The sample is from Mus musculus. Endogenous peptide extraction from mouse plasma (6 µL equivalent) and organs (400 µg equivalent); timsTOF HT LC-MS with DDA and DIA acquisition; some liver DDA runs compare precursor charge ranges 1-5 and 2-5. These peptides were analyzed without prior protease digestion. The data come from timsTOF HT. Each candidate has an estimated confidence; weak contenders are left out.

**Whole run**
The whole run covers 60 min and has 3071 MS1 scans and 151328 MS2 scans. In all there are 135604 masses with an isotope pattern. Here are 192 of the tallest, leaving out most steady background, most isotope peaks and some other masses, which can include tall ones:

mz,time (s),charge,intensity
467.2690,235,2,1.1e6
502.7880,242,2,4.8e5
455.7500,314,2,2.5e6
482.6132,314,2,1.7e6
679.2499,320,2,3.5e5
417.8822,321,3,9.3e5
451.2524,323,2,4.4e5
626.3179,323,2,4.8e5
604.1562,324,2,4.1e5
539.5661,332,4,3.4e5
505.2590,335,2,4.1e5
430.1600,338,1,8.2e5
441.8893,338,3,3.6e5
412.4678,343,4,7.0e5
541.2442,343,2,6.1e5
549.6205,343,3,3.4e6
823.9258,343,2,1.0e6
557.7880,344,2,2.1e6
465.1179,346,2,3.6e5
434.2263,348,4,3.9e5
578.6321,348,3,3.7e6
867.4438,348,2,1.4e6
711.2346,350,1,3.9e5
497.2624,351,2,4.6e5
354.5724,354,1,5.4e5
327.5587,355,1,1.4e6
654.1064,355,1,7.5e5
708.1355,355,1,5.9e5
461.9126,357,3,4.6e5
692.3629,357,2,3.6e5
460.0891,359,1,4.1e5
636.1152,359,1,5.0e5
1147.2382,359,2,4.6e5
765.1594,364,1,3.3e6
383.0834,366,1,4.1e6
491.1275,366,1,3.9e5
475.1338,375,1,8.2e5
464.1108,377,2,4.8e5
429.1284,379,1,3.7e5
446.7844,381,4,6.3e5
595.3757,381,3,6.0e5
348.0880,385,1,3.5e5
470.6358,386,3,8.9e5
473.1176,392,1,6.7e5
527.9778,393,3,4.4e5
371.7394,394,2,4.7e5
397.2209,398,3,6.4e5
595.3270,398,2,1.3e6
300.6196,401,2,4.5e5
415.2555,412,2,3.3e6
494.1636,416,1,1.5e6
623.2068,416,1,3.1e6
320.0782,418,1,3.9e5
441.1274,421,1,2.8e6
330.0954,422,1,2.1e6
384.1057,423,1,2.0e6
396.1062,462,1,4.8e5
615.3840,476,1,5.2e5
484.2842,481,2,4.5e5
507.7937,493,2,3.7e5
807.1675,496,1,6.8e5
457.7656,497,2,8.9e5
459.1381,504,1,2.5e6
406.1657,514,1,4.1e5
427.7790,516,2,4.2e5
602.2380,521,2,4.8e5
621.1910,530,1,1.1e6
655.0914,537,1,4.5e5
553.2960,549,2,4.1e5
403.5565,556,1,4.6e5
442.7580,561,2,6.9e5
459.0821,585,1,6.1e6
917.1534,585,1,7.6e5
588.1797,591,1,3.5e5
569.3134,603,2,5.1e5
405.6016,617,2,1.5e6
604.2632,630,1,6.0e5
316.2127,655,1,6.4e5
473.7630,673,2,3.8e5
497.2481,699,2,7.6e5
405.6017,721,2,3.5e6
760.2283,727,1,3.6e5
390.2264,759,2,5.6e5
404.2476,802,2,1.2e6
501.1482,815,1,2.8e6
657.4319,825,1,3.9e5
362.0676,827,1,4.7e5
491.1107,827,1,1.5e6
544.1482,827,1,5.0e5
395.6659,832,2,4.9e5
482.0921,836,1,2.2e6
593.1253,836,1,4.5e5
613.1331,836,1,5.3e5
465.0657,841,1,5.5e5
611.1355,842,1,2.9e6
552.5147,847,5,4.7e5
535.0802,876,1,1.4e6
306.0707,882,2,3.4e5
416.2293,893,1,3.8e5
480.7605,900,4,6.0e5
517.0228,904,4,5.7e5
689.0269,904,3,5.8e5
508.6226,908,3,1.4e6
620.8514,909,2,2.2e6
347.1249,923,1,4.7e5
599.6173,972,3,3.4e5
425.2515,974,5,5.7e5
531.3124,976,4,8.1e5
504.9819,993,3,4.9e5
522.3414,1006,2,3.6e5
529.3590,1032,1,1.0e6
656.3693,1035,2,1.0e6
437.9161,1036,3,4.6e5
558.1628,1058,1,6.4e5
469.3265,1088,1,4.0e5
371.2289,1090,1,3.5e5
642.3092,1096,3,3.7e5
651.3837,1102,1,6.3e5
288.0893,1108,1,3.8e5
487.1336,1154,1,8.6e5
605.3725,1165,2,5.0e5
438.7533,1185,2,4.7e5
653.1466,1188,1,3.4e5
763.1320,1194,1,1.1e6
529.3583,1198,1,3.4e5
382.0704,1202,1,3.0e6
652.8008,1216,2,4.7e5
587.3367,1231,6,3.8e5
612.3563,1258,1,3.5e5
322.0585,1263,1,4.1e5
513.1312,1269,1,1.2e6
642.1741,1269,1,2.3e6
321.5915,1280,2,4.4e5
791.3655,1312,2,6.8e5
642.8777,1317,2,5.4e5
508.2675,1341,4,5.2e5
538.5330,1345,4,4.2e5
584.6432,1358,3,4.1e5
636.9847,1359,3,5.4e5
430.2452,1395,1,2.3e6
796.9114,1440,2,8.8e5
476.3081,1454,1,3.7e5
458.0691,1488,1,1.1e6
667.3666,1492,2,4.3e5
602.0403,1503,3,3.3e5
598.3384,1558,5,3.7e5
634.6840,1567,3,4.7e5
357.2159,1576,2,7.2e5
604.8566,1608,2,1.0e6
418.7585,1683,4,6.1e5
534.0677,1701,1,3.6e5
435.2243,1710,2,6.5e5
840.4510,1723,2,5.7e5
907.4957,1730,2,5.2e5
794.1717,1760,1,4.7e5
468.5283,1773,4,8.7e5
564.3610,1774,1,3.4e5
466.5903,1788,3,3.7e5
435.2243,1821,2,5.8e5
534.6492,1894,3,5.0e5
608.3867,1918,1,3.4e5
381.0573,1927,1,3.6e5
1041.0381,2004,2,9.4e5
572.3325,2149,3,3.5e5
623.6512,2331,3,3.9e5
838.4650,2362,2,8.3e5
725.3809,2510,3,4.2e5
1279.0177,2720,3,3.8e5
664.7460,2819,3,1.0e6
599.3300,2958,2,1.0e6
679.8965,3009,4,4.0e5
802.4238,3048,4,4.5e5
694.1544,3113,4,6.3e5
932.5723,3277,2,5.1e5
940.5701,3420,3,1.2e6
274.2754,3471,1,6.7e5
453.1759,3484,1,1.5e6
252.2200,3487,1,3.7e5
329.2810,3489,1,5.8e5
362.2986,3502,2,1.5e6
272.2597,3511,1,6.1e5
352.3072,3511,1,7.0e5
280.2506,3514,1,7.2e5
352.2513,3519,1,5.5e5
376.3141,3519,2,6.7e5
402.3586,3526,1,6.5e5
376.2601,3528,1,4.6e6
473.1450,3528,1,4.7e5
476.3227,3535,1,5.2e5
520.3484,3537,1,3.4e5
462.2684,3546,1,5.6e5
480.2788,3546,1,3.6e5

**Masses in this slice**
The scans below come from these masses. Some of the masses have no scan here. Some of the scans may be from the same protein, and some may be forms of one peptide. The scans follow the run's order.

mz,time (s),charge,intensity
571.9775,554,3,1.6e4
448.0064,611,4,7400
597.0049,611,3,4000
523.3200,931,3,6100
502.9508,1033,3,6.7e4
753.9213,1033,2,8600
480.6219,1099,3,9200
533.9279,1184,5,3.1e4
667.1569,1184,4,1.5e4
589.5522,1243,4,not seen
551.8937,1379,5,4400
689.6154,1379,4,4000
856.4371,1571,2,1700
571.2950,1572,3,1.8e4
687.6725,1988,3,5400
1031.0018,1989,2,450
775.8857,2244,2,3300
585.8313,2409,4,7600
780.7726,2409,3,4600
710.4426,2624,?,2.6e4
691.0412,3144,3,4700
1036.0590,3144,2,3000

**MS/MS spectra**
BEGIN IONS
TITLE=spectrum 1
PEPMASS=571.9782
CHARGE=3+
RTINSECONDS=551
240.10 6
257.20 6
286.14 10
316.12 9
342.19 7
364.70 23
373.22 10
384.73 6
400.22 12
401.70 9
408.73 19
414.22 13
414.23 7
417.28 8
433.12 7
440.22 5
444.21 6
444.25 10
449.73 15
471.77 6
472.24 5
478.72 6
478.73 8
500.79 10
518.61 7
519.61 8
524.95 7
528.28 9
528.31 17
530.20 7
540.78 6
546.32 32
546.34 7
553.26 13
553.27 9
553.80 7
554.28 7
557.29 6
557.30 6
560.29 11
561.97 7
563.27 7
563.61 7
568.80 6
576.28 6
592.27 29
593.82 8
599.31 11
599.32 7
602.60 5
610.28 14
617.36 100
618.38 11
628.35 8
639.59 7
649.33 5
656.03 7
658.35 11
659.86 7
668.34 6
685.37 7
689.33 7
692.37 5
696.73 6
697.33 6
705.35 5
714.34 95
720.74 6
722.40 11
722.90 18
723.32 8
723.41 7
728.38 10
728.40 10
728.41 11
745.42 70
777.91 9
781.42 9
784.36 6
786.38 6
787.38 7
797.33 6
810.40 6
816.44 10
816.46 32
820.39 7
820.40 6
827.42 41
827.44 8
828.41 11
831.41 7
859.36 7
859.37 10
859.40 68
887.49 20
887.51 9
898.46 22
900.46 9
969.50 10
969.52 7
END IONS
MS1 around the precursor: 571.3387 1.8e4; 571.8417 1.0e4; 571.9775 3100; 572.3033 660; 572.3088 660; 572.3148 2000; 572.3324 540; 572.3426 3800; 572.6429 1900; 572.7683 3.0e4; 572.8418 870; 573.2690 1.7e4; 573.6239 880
Putative peptide: AAQKEADLAAQAEAAKK [99%]
From: Large ribosomal subunit protein uL11m (Mrpl11, Q9CQF0)
Peak labels: 257.20 -> y2-H2O, 316.12 -> internal-EAD, 364.70 -> y7-NH3^2+, 373.22 -> y7^2+, 400.22 -> y8-NH3^2+, 408.73 -> y8^2+, 414.22 -> b8^2+, 417.28 -> y4, 444.21 -> internal-KEAD, 444.25 -> y9^2+, 449.73 -> b9^2+, 500.79 -> y10^2+, 528.28 -> b5, 528.31 -> y5-H2O, 546.32 -> y5, 576.28 -> b12-NH3^2+, 593.82 -> y12^2+, 599.31 -> b6, 617.36 -> y6, 649.33 -> b13^2+, 658.35 -> y13^2+, 697.33 -> b7-NH3, 714.34 -> b7, 722.40 -> y14^2+, 722.90 -> y14^2+ isotope, 728.40 -> y7-NH3, 745.42 -> y7, 777.91 -> y15-NH3^2+, 810.40 -> b8-NH3, 816.46 -> y8, 827.42 -> b8, 887.49 -> y9, 898.46 -> b9, 969.50 -> b10

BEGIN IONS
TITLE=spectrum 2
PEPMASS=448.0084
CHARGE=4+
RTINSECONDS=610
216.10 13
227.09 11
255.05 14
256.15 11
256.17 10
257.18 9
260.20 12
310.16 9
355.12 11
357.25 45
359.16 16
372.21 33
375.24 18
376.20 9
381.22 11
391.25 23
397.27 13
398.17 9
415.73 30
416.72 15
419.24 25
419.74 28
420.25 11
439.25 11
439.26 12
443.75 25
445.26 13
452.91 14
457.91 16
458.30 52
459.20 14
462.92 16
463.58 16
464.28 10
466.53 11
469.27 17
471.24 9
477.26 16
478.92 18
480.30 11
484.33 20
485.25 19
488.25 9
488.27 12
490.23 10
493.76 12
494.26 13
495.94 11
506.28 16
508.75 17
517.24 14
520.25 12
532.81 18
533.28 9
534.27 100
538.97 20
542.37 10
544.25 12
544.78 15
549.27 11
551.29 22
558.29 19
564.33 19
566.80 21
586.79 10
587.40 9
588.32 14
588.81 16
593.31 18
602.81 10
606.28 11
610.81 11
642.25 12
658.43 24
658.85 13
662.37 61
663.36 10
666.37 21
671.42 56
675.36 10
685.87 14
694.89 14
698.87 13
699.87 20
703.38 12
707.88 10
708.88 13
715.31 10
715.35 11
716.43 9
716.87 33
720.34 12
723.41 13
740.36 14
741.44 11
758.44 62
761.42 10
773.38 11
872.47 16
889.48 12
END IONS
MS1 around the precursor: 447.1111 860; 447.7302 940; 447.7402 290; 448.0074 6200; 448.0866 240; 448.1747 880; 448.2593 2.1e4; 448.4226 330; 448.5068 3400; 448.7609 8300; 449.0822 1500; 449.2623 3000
Putative peptide: RVYDKVQNEAKTPLK [99%]
From: Long-chain-fatty-acid--CoA ligase 5 (Acsl5, Q8JZR0)
Peak labels: 256.17 -> b2, 260.20 -> y2, 357.25 -> y3, 372.21 -> b6-H2O^2+, 381.22 -> b6^2+, 391.25 -> a3, 419.24 -> b3, 443.75 -> precursor-NH3^4+, 458.30 -> y4, 493.76 -> b8-NH3^2+, 494.26 -> b8-NH3^2+ isotope, 506.28 -> y9-NH3^2+, 517.24 -> b4-NH3, 534.27 -> b4, 558.29 -> b9-NH3^2+, 564.33 -> y10^2+, 566.80 -> b9^2+, 593.31 -> b10-H2O^2+, 662.37 -> b5, 707.88 -> b12-H2O^2+, 716.87 -> b12^2+, 761.42 -> b6, 872.47 -> b7-NH3, 889.48 -> b7

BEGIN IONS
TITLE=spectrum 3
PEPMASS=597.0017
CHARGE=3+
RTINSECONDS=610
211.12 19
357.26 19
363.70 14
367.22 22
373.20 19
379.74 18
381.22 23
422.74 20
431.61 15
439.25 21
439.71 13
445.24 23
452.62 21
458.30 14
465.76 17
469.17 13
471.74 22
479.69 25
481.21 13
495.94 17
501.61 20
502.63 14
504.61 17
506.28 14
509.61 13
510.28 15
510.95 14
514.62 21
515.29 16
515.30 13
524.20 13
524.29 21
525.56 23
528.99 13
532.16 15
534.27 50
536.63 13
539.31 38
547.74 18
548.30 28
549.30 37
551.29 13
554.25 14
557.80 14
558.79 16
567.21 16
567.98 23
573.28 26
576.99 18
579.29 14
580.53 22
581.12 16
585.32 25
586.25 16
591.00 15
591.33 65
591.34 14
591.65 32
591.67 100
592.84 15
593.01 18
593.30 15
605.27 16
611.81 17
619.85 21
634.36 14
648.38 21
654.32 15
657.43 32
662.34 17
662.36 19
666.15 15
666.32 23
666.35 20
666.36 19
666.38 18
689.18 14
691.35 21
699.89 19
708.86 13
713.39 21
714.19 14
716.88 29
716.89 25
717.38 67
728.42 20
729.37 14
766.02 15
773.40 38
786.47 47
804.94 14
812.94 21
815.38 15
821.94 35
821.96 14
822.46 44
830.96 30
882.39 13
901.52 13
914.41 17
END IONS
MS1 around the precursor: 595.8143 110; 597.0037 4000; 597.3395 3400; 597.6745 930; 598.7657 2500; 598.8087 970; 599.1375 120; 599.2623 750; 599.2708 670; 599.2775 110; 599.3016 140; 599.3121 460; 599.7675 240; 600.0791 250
Same neutral mass as scan 2, in a different charge state and at about the same time. Shared peaks include scan 2's b4, b5, b6^2+, b12^2+, y3 and y4.
Putative peptide: RVYDKVQNEAKTPLK [99%]
From: Long-chain-fatty-acid--CoA ligase 5 (Acsl5, Q8JZR0)
Peak labels: 357.26 -> y3, 381.22 -> b6^2+, 445.24 -> b7^2+, 458.30 -> y4, 506.28 -> y9-NH3^2+, 534.27 -> b4, 557.80 -> b9-H2O^2+, 591.00 -> precursor-H2O^3+, 591.33 -> precursor-NH3^3+, 591.67 -> precursor-NH3^3+ isotope, 593.30 -> b10-H2O^2+, 619.85 -> y11-NH3^2+, 634.36 -> a5, 657.43 -> y6, 662.36 -> b5, 666.35 -> b11^2+, 716.88 -> b12^2+, 786.47 -> y7, 812.94 -> b14-H2O^2+, 821.94 -> b14^2+

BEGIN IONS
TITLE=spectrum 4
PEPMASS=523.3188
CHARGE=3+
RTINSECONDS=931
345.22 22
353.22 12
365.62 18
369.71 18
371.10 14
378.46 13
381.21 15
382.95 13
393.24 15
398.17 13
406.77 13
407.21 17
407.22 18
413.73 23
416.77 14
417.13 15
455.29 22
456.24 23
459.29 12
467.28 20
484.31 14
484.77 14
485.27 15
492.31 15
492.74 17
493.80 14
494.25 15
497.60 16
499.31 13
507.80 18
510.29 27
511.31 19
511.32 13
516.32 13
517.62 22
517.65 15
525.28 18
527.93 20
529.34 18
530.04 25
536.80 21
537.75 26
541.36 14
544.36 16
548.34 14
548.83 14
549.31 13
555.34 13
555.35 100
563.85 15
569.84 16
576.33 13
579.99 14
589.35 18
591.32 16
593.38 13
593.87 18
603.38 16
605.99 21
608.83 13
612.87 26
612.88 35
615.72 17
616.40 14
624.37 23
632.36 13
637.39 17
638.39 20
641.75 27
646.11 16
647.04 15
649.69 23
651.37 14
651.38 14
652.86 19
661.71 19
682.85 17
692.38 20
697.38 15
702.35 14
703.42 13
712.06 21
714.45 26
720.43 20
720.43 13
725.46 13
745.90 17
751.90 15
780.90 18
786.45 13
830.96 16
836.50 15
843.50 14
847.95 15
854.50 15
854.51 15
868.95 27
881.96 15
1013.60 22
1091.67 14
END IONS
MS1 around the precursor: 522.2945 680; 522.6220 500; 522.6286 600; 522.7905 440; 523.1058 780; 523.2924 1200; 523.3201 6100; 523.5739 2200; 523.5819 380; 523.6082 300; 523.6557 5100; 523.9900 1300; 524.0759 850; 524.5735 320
Putative peptide: KTKDIKEGIPLPTK [90%]
From: Large ribosomal subunit protein uL11m (Mrpl11, Q9CQF0)
Peak labels: 345.22 -> y3, 413.73 -> b7-NH3^2+, 456.24 -> b4-NH3, 548.34 -> y10^2+, 555.35 -> y5, 714.45 -> b6, 720.43 -> y13^2+, 725.46 -> y7, 836.50 -> y8-H2O, 843.50 -> b7, 854.50 -> y8, 1013.60 -> b9

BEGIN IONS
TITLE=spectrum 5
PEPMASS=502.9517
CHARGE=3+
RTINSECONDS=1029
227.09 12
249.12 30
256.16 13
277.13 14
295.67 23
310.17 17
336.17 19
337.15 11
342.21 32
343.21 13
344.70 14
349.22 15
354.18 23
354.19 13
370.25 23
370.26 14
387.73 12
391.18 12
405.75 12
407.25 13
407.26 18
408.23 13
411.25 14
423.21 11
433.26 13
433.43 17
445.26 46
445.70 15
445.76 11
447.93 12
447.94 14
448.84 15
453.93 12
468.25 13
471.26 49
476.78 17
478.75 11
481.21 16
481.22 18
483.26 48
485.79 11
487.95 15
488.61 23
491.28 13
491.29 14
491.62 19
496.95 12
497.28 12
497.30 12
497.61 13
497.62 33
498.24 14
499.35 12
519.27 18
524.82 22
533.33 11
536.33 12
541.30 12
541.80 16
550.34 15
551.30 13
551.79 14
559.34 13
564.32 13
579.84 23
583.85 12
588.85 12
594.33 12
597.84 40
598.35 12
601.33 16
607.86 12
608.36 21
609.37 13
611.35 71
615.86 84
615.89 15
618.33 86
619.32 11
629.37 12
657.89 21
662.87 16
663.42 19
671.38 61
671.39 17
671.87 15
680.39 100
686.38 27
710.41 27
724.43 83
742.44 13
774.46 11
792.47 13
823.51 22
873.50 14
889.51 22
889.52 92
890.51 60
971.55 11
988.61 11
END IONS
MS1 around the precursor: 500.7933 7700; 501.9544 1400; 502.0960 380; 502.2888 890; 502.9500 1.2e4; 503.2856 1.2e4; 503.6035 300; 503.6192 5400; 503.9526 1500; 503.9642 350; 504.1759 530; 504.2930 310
Putative peptide: FENKVPEKQKLF [99%]
From: Cytochrome c oxidase subunit 7A2, mitochondrial (Cox7a2, P48771)
Peak labels: 249.12 -> a2, 342.21 -> internal-NKV, 370.25 -> internal-QKL, 387.73 -> y6-H2O^2+, 407.26 -> y3, 445.26 -> y7^2+, 453.93 -> y11^3+, 471.26 -> internal-ENKV, 483.26 -> internal-PEKQ, 485.79 -> y8-H2O^2+, 496.95 -> precursor-H2O^3+, 497.28 -> precursor-NH3^3+, 497.61 -> precursor-NH3^3+ isotope, 519.27 -> b4, 550.34 -> y9-NH3^2+, 611.35 -> internal-PEKQK, 615.86 -> y10^2+, 618.33 -> b5, 662.87 -> b11-NH3^2+, 663.42 -> y5, 671.38 -> b11^2+, 671.87 -> y11-NH3^2+, 680.39 -> y11^2+, 724.43 -> internal-PEKQKL, 774.46 -> y6-H2O, 792.47 -> y6, 889.52 -> y7, 971.55 -> y8-NH3

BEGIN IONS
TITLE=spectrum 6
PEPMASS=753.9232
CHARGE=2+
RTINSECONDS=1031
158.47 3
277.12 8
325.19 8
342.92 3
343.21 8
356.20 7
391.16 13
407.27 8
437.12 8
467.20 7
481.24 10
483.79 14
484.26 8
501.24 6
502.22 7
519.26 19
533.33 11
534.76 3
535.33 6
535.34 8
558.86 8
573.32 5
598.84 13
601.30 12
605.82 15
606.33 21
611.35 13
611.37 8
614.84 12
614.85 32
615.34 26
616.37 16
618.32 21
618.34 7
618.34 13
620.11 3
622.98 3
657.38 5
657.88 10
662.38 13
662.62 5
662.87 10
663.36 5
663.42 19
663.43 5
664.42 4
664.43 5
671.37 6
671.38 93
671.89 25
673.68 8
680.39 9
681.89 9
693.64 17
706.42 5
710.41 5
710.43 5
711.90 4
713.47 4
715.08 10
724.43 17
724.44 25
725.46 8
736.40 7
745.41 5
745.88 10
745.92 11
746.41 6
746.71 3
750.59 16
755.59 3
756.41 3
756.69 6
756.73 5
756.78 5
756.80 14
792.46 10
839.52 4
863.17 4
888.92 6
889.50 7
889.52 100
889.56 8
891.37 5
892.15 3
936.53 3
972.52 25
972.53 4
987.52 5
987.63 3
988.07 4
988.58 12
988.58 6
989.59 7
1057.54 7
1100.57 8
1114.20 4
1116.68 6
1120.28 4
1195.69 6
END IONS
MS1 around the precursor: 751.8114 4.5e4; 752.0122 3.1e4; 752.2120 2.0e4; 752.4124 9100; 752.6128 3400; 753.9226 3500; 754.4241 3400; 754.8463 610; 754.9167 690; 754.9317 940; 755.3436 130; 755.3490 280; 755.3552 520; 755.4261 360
The same neutral mass as scan 5, at another charge and at about the same time. The peaks in common include that scan's b4, b5, b11^2+, y3, y5, y6, y7 and y11^2+.
Putative peptide: FENKVPEKQKLF [99%]
From: Cytochrome c oxidase subunit 7A2, mitochondrial (Cox7a2, P48771)
Peak labels: 391.16 -> b3, 407.27 -> y3, 501.24 -> b4-H2O, 519.26 -> b4, 535.33 -> y4, 601.30 -> b5-NH3, 606.33 -> b10-NH3^2+, 611.35 -> internal-PEKQK, 614.84 -> b10^2+, 618.32 -> b5, 662.38 -> b11-H2O^2+, 662.87 -> b11-NH3^2+, 663.42 -> y5, 671.38 -> b11^2+, 680.39 -> y11^2+, 724.44 -> internal-PEKQKL, 745.41 -> precursor-NH3^2+, 792.46 -> y6, 889.52 -> y7, 972.52 -> b8, 988.58 -> y8, 989.59 -> y8 isotope, 1100.57 -> b9, 1116.68 -> y9

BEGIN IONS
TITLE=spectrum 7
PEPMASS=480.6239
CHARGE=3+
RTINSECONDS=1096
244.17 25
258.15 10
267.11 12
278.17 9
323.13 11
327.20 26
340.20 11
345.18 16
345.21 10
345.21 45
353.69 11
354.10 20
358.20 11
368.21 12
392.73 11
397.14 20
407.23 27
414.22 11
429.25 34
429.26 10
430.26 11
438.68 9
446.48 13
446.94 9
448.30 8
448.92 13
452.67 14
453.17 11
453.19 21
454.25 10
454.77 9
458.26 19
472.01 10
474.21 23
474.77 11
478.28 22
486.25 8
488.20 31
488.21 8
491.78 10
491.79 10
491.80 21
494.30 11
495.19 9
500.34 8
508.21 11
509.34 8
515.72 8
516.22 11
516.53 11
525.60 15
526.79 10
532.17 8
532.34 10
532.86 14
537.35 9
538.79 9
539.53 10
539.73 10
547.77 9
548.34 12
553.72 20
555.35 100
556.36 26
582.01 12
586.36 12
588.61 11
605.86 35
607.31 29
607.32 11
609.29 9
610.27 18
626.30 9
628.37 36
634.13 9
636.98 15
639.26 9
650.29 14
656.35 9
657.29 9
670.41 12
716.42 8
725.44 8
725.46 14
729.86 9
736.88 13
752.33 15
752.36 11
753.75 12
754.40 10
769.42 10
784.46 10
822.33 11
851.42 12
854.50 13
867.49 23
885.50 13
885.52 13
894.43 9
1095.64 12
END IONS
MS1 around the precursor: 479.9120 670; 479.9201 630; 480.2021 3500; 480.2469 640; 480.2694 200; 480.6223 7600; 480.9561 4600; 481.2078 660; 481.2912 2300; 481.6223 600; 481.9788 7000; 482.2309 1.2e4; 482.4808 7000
Relative to scan 4, the neutral mass is about 128.08 Da lighter. Shared peaks include scan 4's y3, y5, y7, y8 and y10^2+. Moved by the same mass: scan 4's b6 to 586.36 (b5 here), b9 to 885.50 (b8 here).
Putative peptide: TKDIKEGIPLPTK [99%]
From: Large ribosomal subunit protein uL11m (Mrpl11, Q9CQF0)
Peak labels: 278.17 -> y5^2+, 327.20 -> y3-H2O, 345.18 -> b3, 345.21 -> y3, 358.20 -> b6^2+, 446.94 -> y12^3+, 458.26 -> b4, 491.78 -> b9^2+, 491.80 -> y9^2+, 537.35 -> y5-H2O, 548.34 -> y10^2+, 555.35 -> y5, 586.36 -> b5, 605.86 -> y11^2+, 725.46 -> y7, 754.40 -> b7-H2O, 854.50 -> y8, 867.49 -> b8-H2O, 885.50 -> b8, 1095.64 -> b10

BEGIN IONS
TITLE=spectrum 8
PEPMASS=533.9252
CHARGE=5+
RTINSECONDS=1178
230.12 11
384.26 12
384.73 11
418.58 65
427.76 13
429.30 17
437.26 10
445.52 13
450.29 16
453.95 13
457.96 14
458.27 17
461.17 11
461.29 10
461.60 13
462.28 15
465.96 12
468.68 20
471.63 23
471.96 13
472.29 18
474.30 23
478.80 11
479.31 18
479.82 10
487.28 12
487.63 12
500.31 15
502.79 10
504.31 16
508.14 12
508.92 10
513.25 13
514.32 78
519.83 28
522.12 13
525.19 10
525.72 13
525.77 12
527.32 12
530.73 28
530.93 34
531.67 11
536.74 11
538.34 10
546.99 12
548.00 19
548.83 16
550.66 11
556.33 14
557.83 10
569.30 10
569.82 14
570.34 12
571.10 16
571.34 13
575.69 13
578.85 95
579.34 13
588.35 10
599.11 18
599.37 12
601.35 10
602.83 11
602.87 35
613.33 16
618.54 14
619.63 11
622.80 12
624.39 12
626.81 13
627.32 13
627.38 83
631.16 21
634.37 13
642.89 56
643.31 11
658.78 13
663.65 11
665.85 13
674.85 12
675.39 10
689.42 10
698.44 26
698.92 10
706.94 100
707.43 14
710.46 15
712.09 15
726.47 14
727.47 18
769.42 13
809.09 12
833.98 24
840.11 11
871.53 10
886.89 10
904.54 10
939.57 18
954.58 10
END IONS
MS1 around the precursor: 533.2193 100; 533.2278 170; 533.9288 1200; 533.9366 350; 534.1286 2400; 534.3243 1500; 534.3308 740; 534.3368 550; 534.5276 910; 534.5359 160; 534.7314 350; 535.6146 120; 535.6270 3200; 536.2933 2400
Putative peptide: (ac)-SKLSRATRTLKKPEAGGVIRSIVR [90%]
From: Large ribosomal subunit protein uL11m (Mrpl11, Q9CQF0)
Peak labels: 384.73 -> b7-H2O^2+, 418.58 -> y12^3+, 450.29 -> y8^2+, 458.27 -> b4, 461.29 -> y13^3+, 471.63 -> b12^3+, 472.29 -> internal-TRTL, 474.30 -> y4, 478.80 -> y9^2+, 514.32 -> y10^2+, 546.99 -> b14^3+, 578.85 -> b10^2+, 627.38 -> y12^2+, 634.37 -> b11-NH3^2+, 642.89 -> b11^2+, 706.94 -> b12^2+, 726.47 -> y6-NH3, 769.42 -> b7-NH3, 939.57 -> y9-NH3

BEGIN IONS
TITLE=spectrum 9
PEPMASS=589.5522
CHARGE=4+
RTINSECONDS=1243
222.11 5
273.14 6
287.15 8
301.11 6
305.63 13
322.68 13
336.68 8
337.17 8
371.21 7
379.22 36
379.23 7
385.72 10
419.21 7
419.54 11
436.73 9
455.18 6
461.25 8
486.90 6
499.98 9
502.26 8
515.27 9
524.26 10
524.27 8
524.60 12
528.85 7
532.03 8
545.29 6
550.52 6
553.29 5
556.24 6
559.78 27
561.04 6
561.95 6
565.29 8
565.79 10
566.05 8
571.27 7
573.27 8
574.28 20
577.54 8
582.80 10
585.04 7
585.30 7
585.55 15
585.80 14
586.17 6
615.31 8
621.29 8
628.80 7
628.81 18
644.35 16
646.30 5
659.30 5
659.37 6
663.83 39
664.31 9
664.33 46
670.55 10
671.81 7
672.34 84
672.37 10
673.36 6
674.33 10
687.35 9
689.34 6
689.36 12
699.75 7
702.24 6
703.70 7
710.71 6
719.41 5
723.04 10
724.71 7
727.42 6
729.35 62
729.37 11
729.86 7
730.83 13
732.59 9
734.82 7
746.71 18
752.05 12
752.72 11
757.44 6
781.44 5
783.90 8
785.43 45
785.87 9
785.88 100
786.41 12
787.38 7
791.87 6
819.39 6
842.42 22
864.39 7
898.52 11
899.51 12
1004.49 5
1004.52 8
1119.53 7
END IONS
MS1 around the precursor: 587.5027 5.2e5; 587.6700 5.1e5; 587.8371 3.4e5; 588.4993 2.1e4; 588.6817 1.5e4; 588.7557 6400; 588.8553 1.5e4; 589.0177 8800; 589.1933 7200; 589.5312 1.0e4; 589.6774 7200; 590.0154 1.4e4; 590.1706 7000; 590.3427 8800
Putative peptide: TSNRNVILMAHDGKEHRFMV [99%]
From: WD repeat-containing protein 7 (Wdr7, Q920I9)
Peak labels: 336.68 -> b6^2+, 419.21 -> y10^3+, 502.26 -> y8^2+, 515.27 -> b9^2+, 524.26 -> y13^3+, 556.24 -> b5-NH3, 559.78 -> y9^2+, 561.95 -> y14^3+, 573.27 -> b5, 585.04 -> precursor-H2O^4+, 585.30 -> precursor-NH3^4+, 585.55 -> precursor-NH3^4+ isotope, 585.80 -> precursor-NH3^4+ 2nd isotope, 644.35 -> a6, 663.83 -> y11^2+, 664.33 -> y11^2+ isotope, 672.34 -> b6, 689.36 -> y5, 723.04 -> y18^3+, 729.35 -> y12^2+, 746.71 -> b19^3+, 752.05 -> y19^3+, 785.43 -> b7, 785.88 -> y13^2+, 842.42 -> y14^2+, 898.52 -> b8

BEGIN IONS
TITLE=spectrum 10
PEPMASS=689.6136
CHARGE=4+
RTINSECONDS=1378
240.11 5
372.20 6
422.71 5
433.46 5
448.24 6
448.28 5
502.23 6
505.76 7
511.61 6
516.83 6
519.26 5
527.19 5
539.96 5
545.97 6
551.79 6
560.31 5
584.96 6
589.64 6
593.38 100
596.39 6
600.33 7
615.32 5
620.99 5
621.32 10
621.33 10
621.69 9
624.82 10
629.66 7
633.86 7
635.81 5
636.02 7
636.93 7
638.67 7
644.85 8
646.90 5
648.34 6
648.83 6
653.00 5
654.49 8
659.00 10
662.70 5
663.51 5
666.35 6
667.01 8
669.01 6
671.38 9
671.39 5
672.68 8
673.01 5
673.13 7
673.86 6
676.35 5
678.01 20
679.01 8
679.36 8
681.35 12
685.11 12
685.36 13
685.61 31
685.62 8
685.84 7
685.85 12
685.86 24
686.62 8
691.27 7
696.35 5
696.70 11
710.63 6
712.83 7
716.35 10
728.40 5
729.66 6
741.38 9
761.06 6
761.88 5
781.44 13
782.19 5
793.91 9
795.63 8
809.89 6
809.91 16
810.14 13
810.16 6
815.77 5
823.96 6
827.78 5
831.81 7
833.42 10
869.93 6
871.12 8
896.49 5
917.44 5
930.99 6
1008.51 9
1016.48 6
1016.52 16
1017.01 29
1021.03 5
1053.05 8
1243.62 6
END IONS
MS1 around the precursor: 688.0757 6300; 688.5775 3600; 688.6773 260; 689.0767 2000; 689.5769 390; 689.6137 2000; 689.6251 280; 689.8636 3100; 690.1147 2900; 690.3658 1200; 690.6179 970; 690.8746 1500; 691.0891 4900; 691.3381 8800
Putative peptide: FENKVPEKQKLFQEDNGMPVHLK [90%]
From: Cytochrome c oxidase subunit 7A2, mitochondrial (Cox7a2, P48771)
Peak labels: 422.71 -> b7^2+, 448.24 -> y8^2+, 502.23 -> b4-NH3, 505.76 -> y9^2+, 519.26 -> b4, 593.38 -> y5, 620.99 -> b15^3+, 621.33 -> b15^3+ isotope, 659.00 -> b16^3+, 671.38 -> b11^2+, 678.01 -> b17^3+, 685.11 -> precursor-H2O^4+, 685.36 -> precursor-NH3^4+, 685.61 -> precursor-NH3^4+ isotope, 685.85 -> precursor-NH3^4+ 2nd isotope, 781.44 -> y7, 930.99 -> b15^2+, 1016.52 -> b17^2+, 1017.01 -> b17^2+ isotope, 1021.03 -> y17^2+

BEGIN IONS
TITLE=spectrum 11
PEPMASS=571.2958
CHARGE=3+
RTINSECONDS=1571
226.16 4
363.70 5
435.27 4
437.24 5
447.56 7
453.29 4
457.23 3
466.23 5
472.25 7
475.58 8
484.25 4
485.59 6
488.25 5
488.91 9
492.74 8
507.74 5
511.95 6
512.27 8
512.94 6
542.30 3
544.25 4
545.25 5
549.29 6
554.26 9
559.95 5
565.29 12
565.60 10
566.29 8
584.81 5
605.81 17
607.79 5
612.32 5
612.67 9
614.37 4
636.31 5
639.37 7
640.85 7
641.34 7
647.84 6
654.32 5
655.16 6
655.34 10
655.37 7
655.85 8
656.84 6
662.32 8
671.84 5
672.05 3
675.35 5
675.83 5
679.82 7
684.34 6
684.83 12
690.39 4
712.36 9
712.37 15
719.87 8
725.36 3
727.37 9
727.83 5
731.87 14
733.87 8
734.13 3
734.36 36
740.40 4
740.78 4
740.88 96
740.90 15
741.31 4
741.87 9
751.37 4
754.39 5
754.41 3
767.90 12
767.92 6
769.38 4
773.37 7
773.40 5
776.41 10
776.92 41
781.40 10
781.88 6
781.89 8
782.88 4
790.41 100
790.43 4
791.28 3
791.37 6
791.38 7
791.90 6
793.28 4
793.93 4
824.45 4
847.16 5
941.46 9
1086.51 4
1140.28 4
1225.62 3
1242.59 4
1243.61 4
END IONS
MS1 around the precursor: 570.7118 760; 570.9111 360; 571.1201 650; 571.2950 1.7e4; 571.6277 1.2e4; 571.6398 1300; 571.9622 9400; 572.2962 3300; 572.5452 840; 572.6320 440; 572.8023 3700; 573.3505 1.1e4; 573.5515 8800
Putative peptide: LPKNWDWRNVNGVN [99%]
From: Cathepsin Z (Ctsz, Q9WUU7)
Peak labels: 435.27 -> b4-H2O, 453.29 -> b4, 457.23 -> internal-WRN, 544.25 -> internal-KNWD, 565.29 -> precursor-H2O^3+, 605.81 -> b9^2+, 639.37 -> b5, 655.34 -> b10^2+, 712.36 -> b11^2+, 731.87 -> b12-H2O^2+, 740.88 -> b12^2+, 751.37 -> y12^2+, 754.39 -> b6, 781.40 -> b13-H2O^2+, 781.89 -> b13-NH3^2+, 790.41 -> b13^2+, 791.38 -> y13-NH3^2+, 941.46 -> y8-NH3, 1242.59 -> y10-NH3

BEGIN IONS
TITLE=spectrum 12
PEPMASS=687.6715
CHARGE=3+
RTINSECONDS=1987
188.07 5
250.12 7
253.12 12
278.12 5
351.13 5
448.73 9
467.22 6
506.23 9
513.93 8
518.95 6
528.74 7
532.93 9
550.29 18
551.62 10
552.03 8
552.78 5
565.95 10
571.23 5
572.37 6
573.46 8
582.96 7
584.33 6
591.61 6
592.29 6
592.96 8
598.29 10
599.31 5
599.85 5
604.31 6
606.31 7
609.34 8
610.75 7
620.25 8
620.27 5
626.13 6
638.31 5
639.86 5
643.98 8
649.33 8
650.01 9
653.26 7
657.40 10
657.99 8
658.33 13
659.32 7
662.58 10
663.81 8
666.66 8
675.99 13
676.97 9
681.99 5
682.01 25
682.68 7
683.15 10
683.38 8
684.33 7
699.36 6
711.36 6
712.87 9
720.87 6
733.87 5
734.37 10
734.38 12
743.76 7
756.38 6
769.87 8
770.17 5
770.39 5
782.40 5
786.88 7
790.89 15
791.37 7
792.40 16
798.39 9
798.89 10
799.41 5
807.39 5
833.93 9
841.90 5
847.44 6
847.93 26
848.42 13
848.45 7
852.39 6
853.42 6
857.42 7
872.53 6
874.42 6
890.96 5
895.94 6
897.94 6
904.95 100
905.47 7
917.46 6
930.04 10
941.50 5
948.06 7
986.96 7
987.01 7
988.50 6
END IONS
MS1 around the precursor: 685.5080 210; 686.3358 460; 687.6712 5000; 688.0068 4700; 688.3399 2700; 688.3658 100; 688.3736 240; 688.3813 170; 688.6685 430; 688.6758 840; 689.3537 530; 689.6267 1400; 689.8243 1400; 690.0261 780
Putative peptide: DLPKNWDWRNVNGVNYA [90%]
From: Cathepsin Z (Ctsz, Q9WUU7)
Peak labels: 253.12 -> y2, 506.23 -> y5-NH3, 550.29 -> b5-H2O, 606.31 -> b9^2+, 620.27 -> y6-NH3, 649.33 -> y16^3+, 681.99 -> precursor-NH3^3+, 712.87 -> b11^2+, 769.87 -> b12^2+, 798.39 -> b13^2+, 798.89 -> b13^2+ isotope, 847.93 -> b14^2+, 852.39 -> b7-NH3, 895.94 -> b15-H2O^2+, 904.95 -> b15^2+

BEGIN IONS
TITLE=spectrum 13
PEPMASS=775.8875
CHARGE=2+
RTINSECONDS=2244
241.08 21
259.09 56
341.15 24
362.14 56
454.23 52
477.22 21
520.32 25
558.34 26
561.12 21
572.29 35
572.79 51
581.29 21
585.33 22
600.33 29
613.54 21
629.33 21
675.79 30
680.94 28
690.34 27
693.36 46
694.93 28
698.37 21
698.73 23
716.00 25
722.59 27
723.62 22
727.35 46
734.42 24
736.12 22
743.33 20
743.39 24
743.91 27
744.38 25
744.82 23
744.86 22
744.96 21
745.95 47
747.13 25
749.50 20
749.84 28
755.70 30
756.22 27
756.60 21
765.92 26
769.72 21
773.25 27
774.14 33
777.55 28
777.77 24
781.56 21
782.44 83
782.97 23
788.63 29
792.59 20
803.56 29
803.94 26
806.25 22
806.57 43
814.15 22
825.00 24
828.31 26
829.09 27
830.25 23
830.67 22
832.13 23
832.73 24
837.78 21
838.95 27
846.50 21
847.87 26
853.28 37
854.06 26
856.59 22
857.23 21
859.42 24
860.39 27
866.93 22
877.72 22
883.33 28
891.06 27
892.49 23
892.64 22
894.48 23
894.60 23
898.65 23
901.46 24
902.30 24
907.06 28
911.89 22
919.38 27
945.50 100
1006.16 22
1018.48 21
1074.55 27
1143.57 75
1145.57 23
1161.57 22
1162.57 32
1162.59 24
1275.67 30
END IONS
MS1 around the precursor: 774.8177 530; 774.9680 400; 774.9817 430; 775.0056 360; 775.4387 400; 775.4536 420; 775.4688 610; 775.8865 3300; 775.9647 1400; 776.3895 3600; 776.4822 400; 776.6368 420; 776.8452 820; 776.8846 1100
Putative peptide: (pyro)-QTQIKSLYESIEE [99%]
From: Long-chain-fatty-acid--CoA ligase 5 (Acsl5, Q8JZR0)
Peak labels: 259.09 -> y2-H2O, 341.15 -> b3, 454.23 -> b4, 477.22 -> y4, 572.29 -> b10-H2O^2+, 581.29 -> b10^2+, 629.33 -> b11-NH3^2+, 693.36 -> b12-H2O^2+, 782.44 -> b7, 945.50 -> b8, 1074.55 -> b9, 1143.57 -> b10-H2O, 1161.57 -> b10, 1162.57 -> b10 isotope

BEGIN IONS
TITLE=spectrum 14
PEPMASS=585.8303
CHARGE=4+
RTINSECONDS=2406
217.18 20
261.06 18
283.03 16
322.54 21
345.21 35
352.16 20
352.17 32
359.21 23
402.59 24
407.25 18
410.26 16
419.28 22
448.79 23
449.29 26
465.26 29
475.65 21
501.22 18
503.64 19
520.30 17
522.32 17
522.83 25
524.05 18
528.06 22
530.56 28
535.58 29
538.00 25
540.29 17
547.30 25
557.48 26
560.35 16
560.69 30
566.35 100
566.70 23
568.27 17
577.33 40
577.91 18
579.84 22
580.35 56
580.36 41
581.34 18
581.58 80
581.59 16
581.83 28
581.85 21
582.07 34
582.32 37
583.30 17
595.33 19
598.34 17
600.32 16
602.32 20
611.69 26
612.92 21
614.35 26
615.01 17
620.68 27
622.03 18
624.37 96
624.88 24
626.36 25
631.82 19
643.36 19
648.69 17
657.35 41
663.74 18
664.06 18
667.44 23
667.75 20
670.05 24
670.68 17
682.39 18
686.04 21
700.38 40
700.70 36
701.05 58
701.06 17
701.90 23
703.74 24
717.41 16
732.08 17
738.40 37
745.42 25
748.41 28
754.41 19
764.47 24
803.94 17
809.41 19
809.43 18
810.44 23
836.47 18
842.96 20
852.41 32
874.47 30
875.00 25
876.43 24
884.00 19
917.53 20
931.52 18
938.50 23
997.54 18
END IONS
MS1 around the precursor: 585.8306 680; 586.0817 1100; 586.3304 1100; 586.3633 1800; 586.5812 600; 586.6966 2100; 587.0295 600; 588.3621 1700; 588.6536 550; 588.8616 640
Putative peptide: KILQNHMLDLRIANSKLFW [90%]
From: Glucokinase regulatory protein (Gckr, Q91X44)
Peak labels: 352.17 -> y2, 359.21 -> b6-NH3^2+, 465.26 -> y3, 547.30 -> b9^2+, 580.35 -> b5-NH3, 581.58 -> precursor-NH3^4+, 581.83 -> precursor-NH3^4+ isotope, 595.33 -> b10-NH3^2+, 624.37 -> y10^2+, 700.38 -> y17^3+, 717.41 -> b6-NH3, 803.94 -> y13^2+, 874.47 -> b15^2+

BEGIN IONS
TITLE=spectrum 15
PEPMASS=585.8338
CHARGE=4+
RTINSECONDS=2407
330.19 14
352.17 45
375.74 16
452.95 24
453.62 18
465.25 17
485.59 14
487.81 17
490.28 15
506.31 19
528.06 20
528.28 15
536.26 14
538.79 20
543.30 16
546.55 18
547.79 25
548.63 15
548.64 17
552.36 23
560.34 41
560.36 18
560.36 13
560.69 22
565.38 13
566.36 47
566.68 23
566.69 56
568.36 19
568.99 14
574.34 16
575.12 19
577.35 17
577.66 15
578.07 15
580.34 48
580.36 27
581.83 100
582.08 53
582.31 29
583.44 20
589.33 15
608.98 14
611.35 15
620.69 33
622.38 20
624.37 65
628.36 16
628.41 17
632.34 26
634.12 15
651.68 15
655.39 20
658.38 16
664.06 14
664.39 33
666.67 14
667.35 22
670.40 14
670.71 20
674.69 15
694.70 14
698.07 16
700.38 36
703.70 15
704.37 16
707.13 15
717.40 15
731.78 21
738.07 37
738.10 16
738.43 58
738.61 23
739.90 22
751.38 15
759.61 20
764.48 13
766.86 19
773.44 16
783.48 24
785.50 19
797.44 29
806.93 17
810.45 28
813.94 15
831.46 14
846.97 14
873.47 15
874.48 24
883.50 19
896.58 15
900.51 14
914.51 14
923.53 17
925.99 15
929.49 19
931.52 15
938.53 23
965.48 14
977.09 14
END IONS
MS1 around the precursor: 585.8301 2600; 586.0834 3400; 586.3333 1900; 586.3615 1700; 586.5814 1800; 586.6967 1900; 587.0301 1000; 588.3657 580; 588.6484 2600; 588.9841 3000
The same precursor as scan 14 and at about the same time. The peaks in common include scan 14's b15^2+, y2, y3, y10^2+ and y17^3+.
Putative peptide: KILQNHMLDLRIANSKLFW [90%]
From: Glucokinase regulatory protein (Gckr, Q91X44)
Peak labels: 352.17 -> y2, 465.25 -> y3, 538.79 -> b9-NH3^2+, 580.34 -> b5-NH3, 624.37 -> y10^2+, 700.38 -> y17^3+, 738.07 -> y18^3+, 738.43 -> b12^2+, 874.48 -> b15^2+, 929.49 -> y15^2+, 938.53 -> b16^2+

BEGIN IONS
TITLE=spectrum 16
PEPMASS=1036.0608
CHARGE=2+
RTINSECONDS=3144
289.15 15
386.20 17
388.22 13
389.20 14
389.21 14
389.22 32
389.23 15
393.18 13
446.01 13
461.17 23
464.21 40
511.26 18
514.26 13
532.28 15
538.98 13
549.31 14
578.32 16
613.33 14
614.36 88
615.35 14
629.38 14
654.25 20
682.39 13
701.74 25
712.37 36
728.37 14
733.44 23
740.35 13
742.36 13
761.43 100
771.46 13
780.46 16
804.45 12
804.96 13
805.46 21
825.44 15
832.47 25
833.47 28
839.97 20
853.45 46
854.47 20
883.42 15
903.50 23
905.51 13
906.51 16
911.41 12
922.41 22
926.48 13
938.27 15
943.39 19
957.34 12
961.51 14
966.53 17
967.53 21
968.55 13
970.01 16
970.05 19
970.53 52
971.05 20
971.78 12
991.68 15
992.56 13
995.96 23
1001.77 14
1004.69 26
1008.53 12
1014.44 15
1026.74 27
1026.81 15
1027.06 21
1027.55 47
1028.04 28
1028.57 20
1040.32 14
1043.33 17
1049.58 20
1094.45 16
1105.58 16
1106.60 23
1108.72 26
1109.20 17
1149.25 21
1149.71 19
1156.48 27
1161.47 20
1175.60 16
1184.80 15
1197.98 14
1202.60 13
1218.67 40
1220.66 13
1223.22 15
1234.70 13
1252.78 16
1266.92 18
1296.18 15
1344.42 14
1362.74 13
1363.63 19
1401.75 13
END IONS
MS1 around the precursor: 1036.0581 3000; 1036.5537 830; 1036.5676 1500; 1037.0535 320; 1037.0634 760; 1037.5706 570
Putative peptide: GTAYAIYLLAMAAFPKKQN [99%]
From: Cytochrome c oxidase subunit 7A2, mitochondrial (Cox7a2, P48771)
Peak labels: 389.21 -> y3, 393.18 -> b4, 464.21 -> b5, 614.36 -> y5, 712.37 -> a7, 740.35 -> b7, 761.43 -> y6, 804.45 -> y14^2+, 825.44 -> a8, 832.47 -> y7, 839.97 -> y15^2+, 853.45 -> b8, 903.50 -> y8, 961.51 -> b18-NH3^2+, 966.53 -> b9, 970.01 -> b18^2+, 1027.06 -> precursor-H2O^2+, 1027.55 -> precursor-NH3^2+, 1105.58 -> y10, 1218.67 -> y11

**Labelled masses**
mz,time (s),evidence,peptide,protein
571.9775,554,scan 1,AAQKEADLAAQAEAAKK,Mrpl11
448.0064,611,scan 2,RVYDKVQNEAKTPLK,Acsl5
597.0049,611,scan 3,RVYDKVQNEAKTPLK,Acsl5
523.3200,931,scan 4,KTKDIKEGIPLPTK,Mrpl11
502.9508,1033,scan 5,FENKVPEKQKLF,Cox7a2
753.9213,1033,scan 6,FENKVPEKQKLF,Cox7a2
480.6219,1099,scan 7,TKDIKEGIPLPTK,Mrpl11
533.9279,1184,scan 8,(ac)-SKLSRATRTLKKPEAGGVIRSIVR,Mrpl11
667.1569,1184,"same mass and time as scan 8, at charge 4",(ac)-SKLSRATRTLKKPEAGGVIRSIVR,Mrpl11
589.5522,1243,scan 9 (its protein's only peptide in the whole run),TSNRNVILMAHDGKEHRFMV,Wdr7 (rests on one peptide)
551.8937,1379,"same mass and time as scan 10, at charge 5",FENKVPEKQKLFQEDNGMPVHLK,Cox7a2
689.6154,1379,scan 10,FENKVPEKQKLFQEDNGMPVHLK,Cox7a2
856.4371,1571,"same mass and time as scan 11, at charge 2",LPKNWDWRNVNGVN,Ctsz
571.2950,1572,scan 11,LPKNWDWRNVNGVN,Ctsz
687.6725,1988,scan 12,DLPKNWDWRNVNGVNYA,Ctsz
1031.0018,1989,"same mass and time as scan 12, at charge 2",DLPKNWDWRNVNGVNYA,Ctsz
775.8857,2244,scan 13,(pyro)-QTQIKSLYESIEE,Acsl5
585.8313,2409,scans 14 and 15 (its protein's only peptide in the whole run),KILQNHMLDLRIANSKLFW,Gckr (rests on one peptide)
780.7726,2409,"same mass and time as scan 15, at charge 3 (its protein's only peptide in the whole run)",KILQNHMLDLRIANSKLFW,Gckr (rests on one peptide)
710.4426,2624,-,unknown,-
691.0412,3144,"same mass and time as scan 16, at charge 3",GTAYAIYLLAMAAFPKKQN,Cox7a2
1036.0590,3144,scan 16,GTAYAIYLLAMAAFPKKQN,Cox7a2

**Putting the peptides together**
- Scans 1, 4, 7 and 8: 4 peptides of Large ribosomal subunit protein uL11m (Mrpl11, Q9CQF0). These scans cover residues 2-25, 56-69 and 176-192 of its 192 residues.
- Scans 2, 3 and 13: 2 peptides of Long-chain-fatty-acid--CoA ligase 5 (Acsl5, Q8JZR0). These scans cover residues 357-371 and 671-683 of its 683 residues.
- Scans 5, 6, 10 and 16: 3 peptides of Cytochrome c oxidase subunit 7A2, mitochondrial (Cox7a2, P48771). These scans cover residues 24-46 and 65-83 of its 83 residues.
- Scans 11 and 12: 2 peptides of Cathepsin Z (Ctsz, Q9WUU7). These scans cover residues 63-79 of its 306 residues.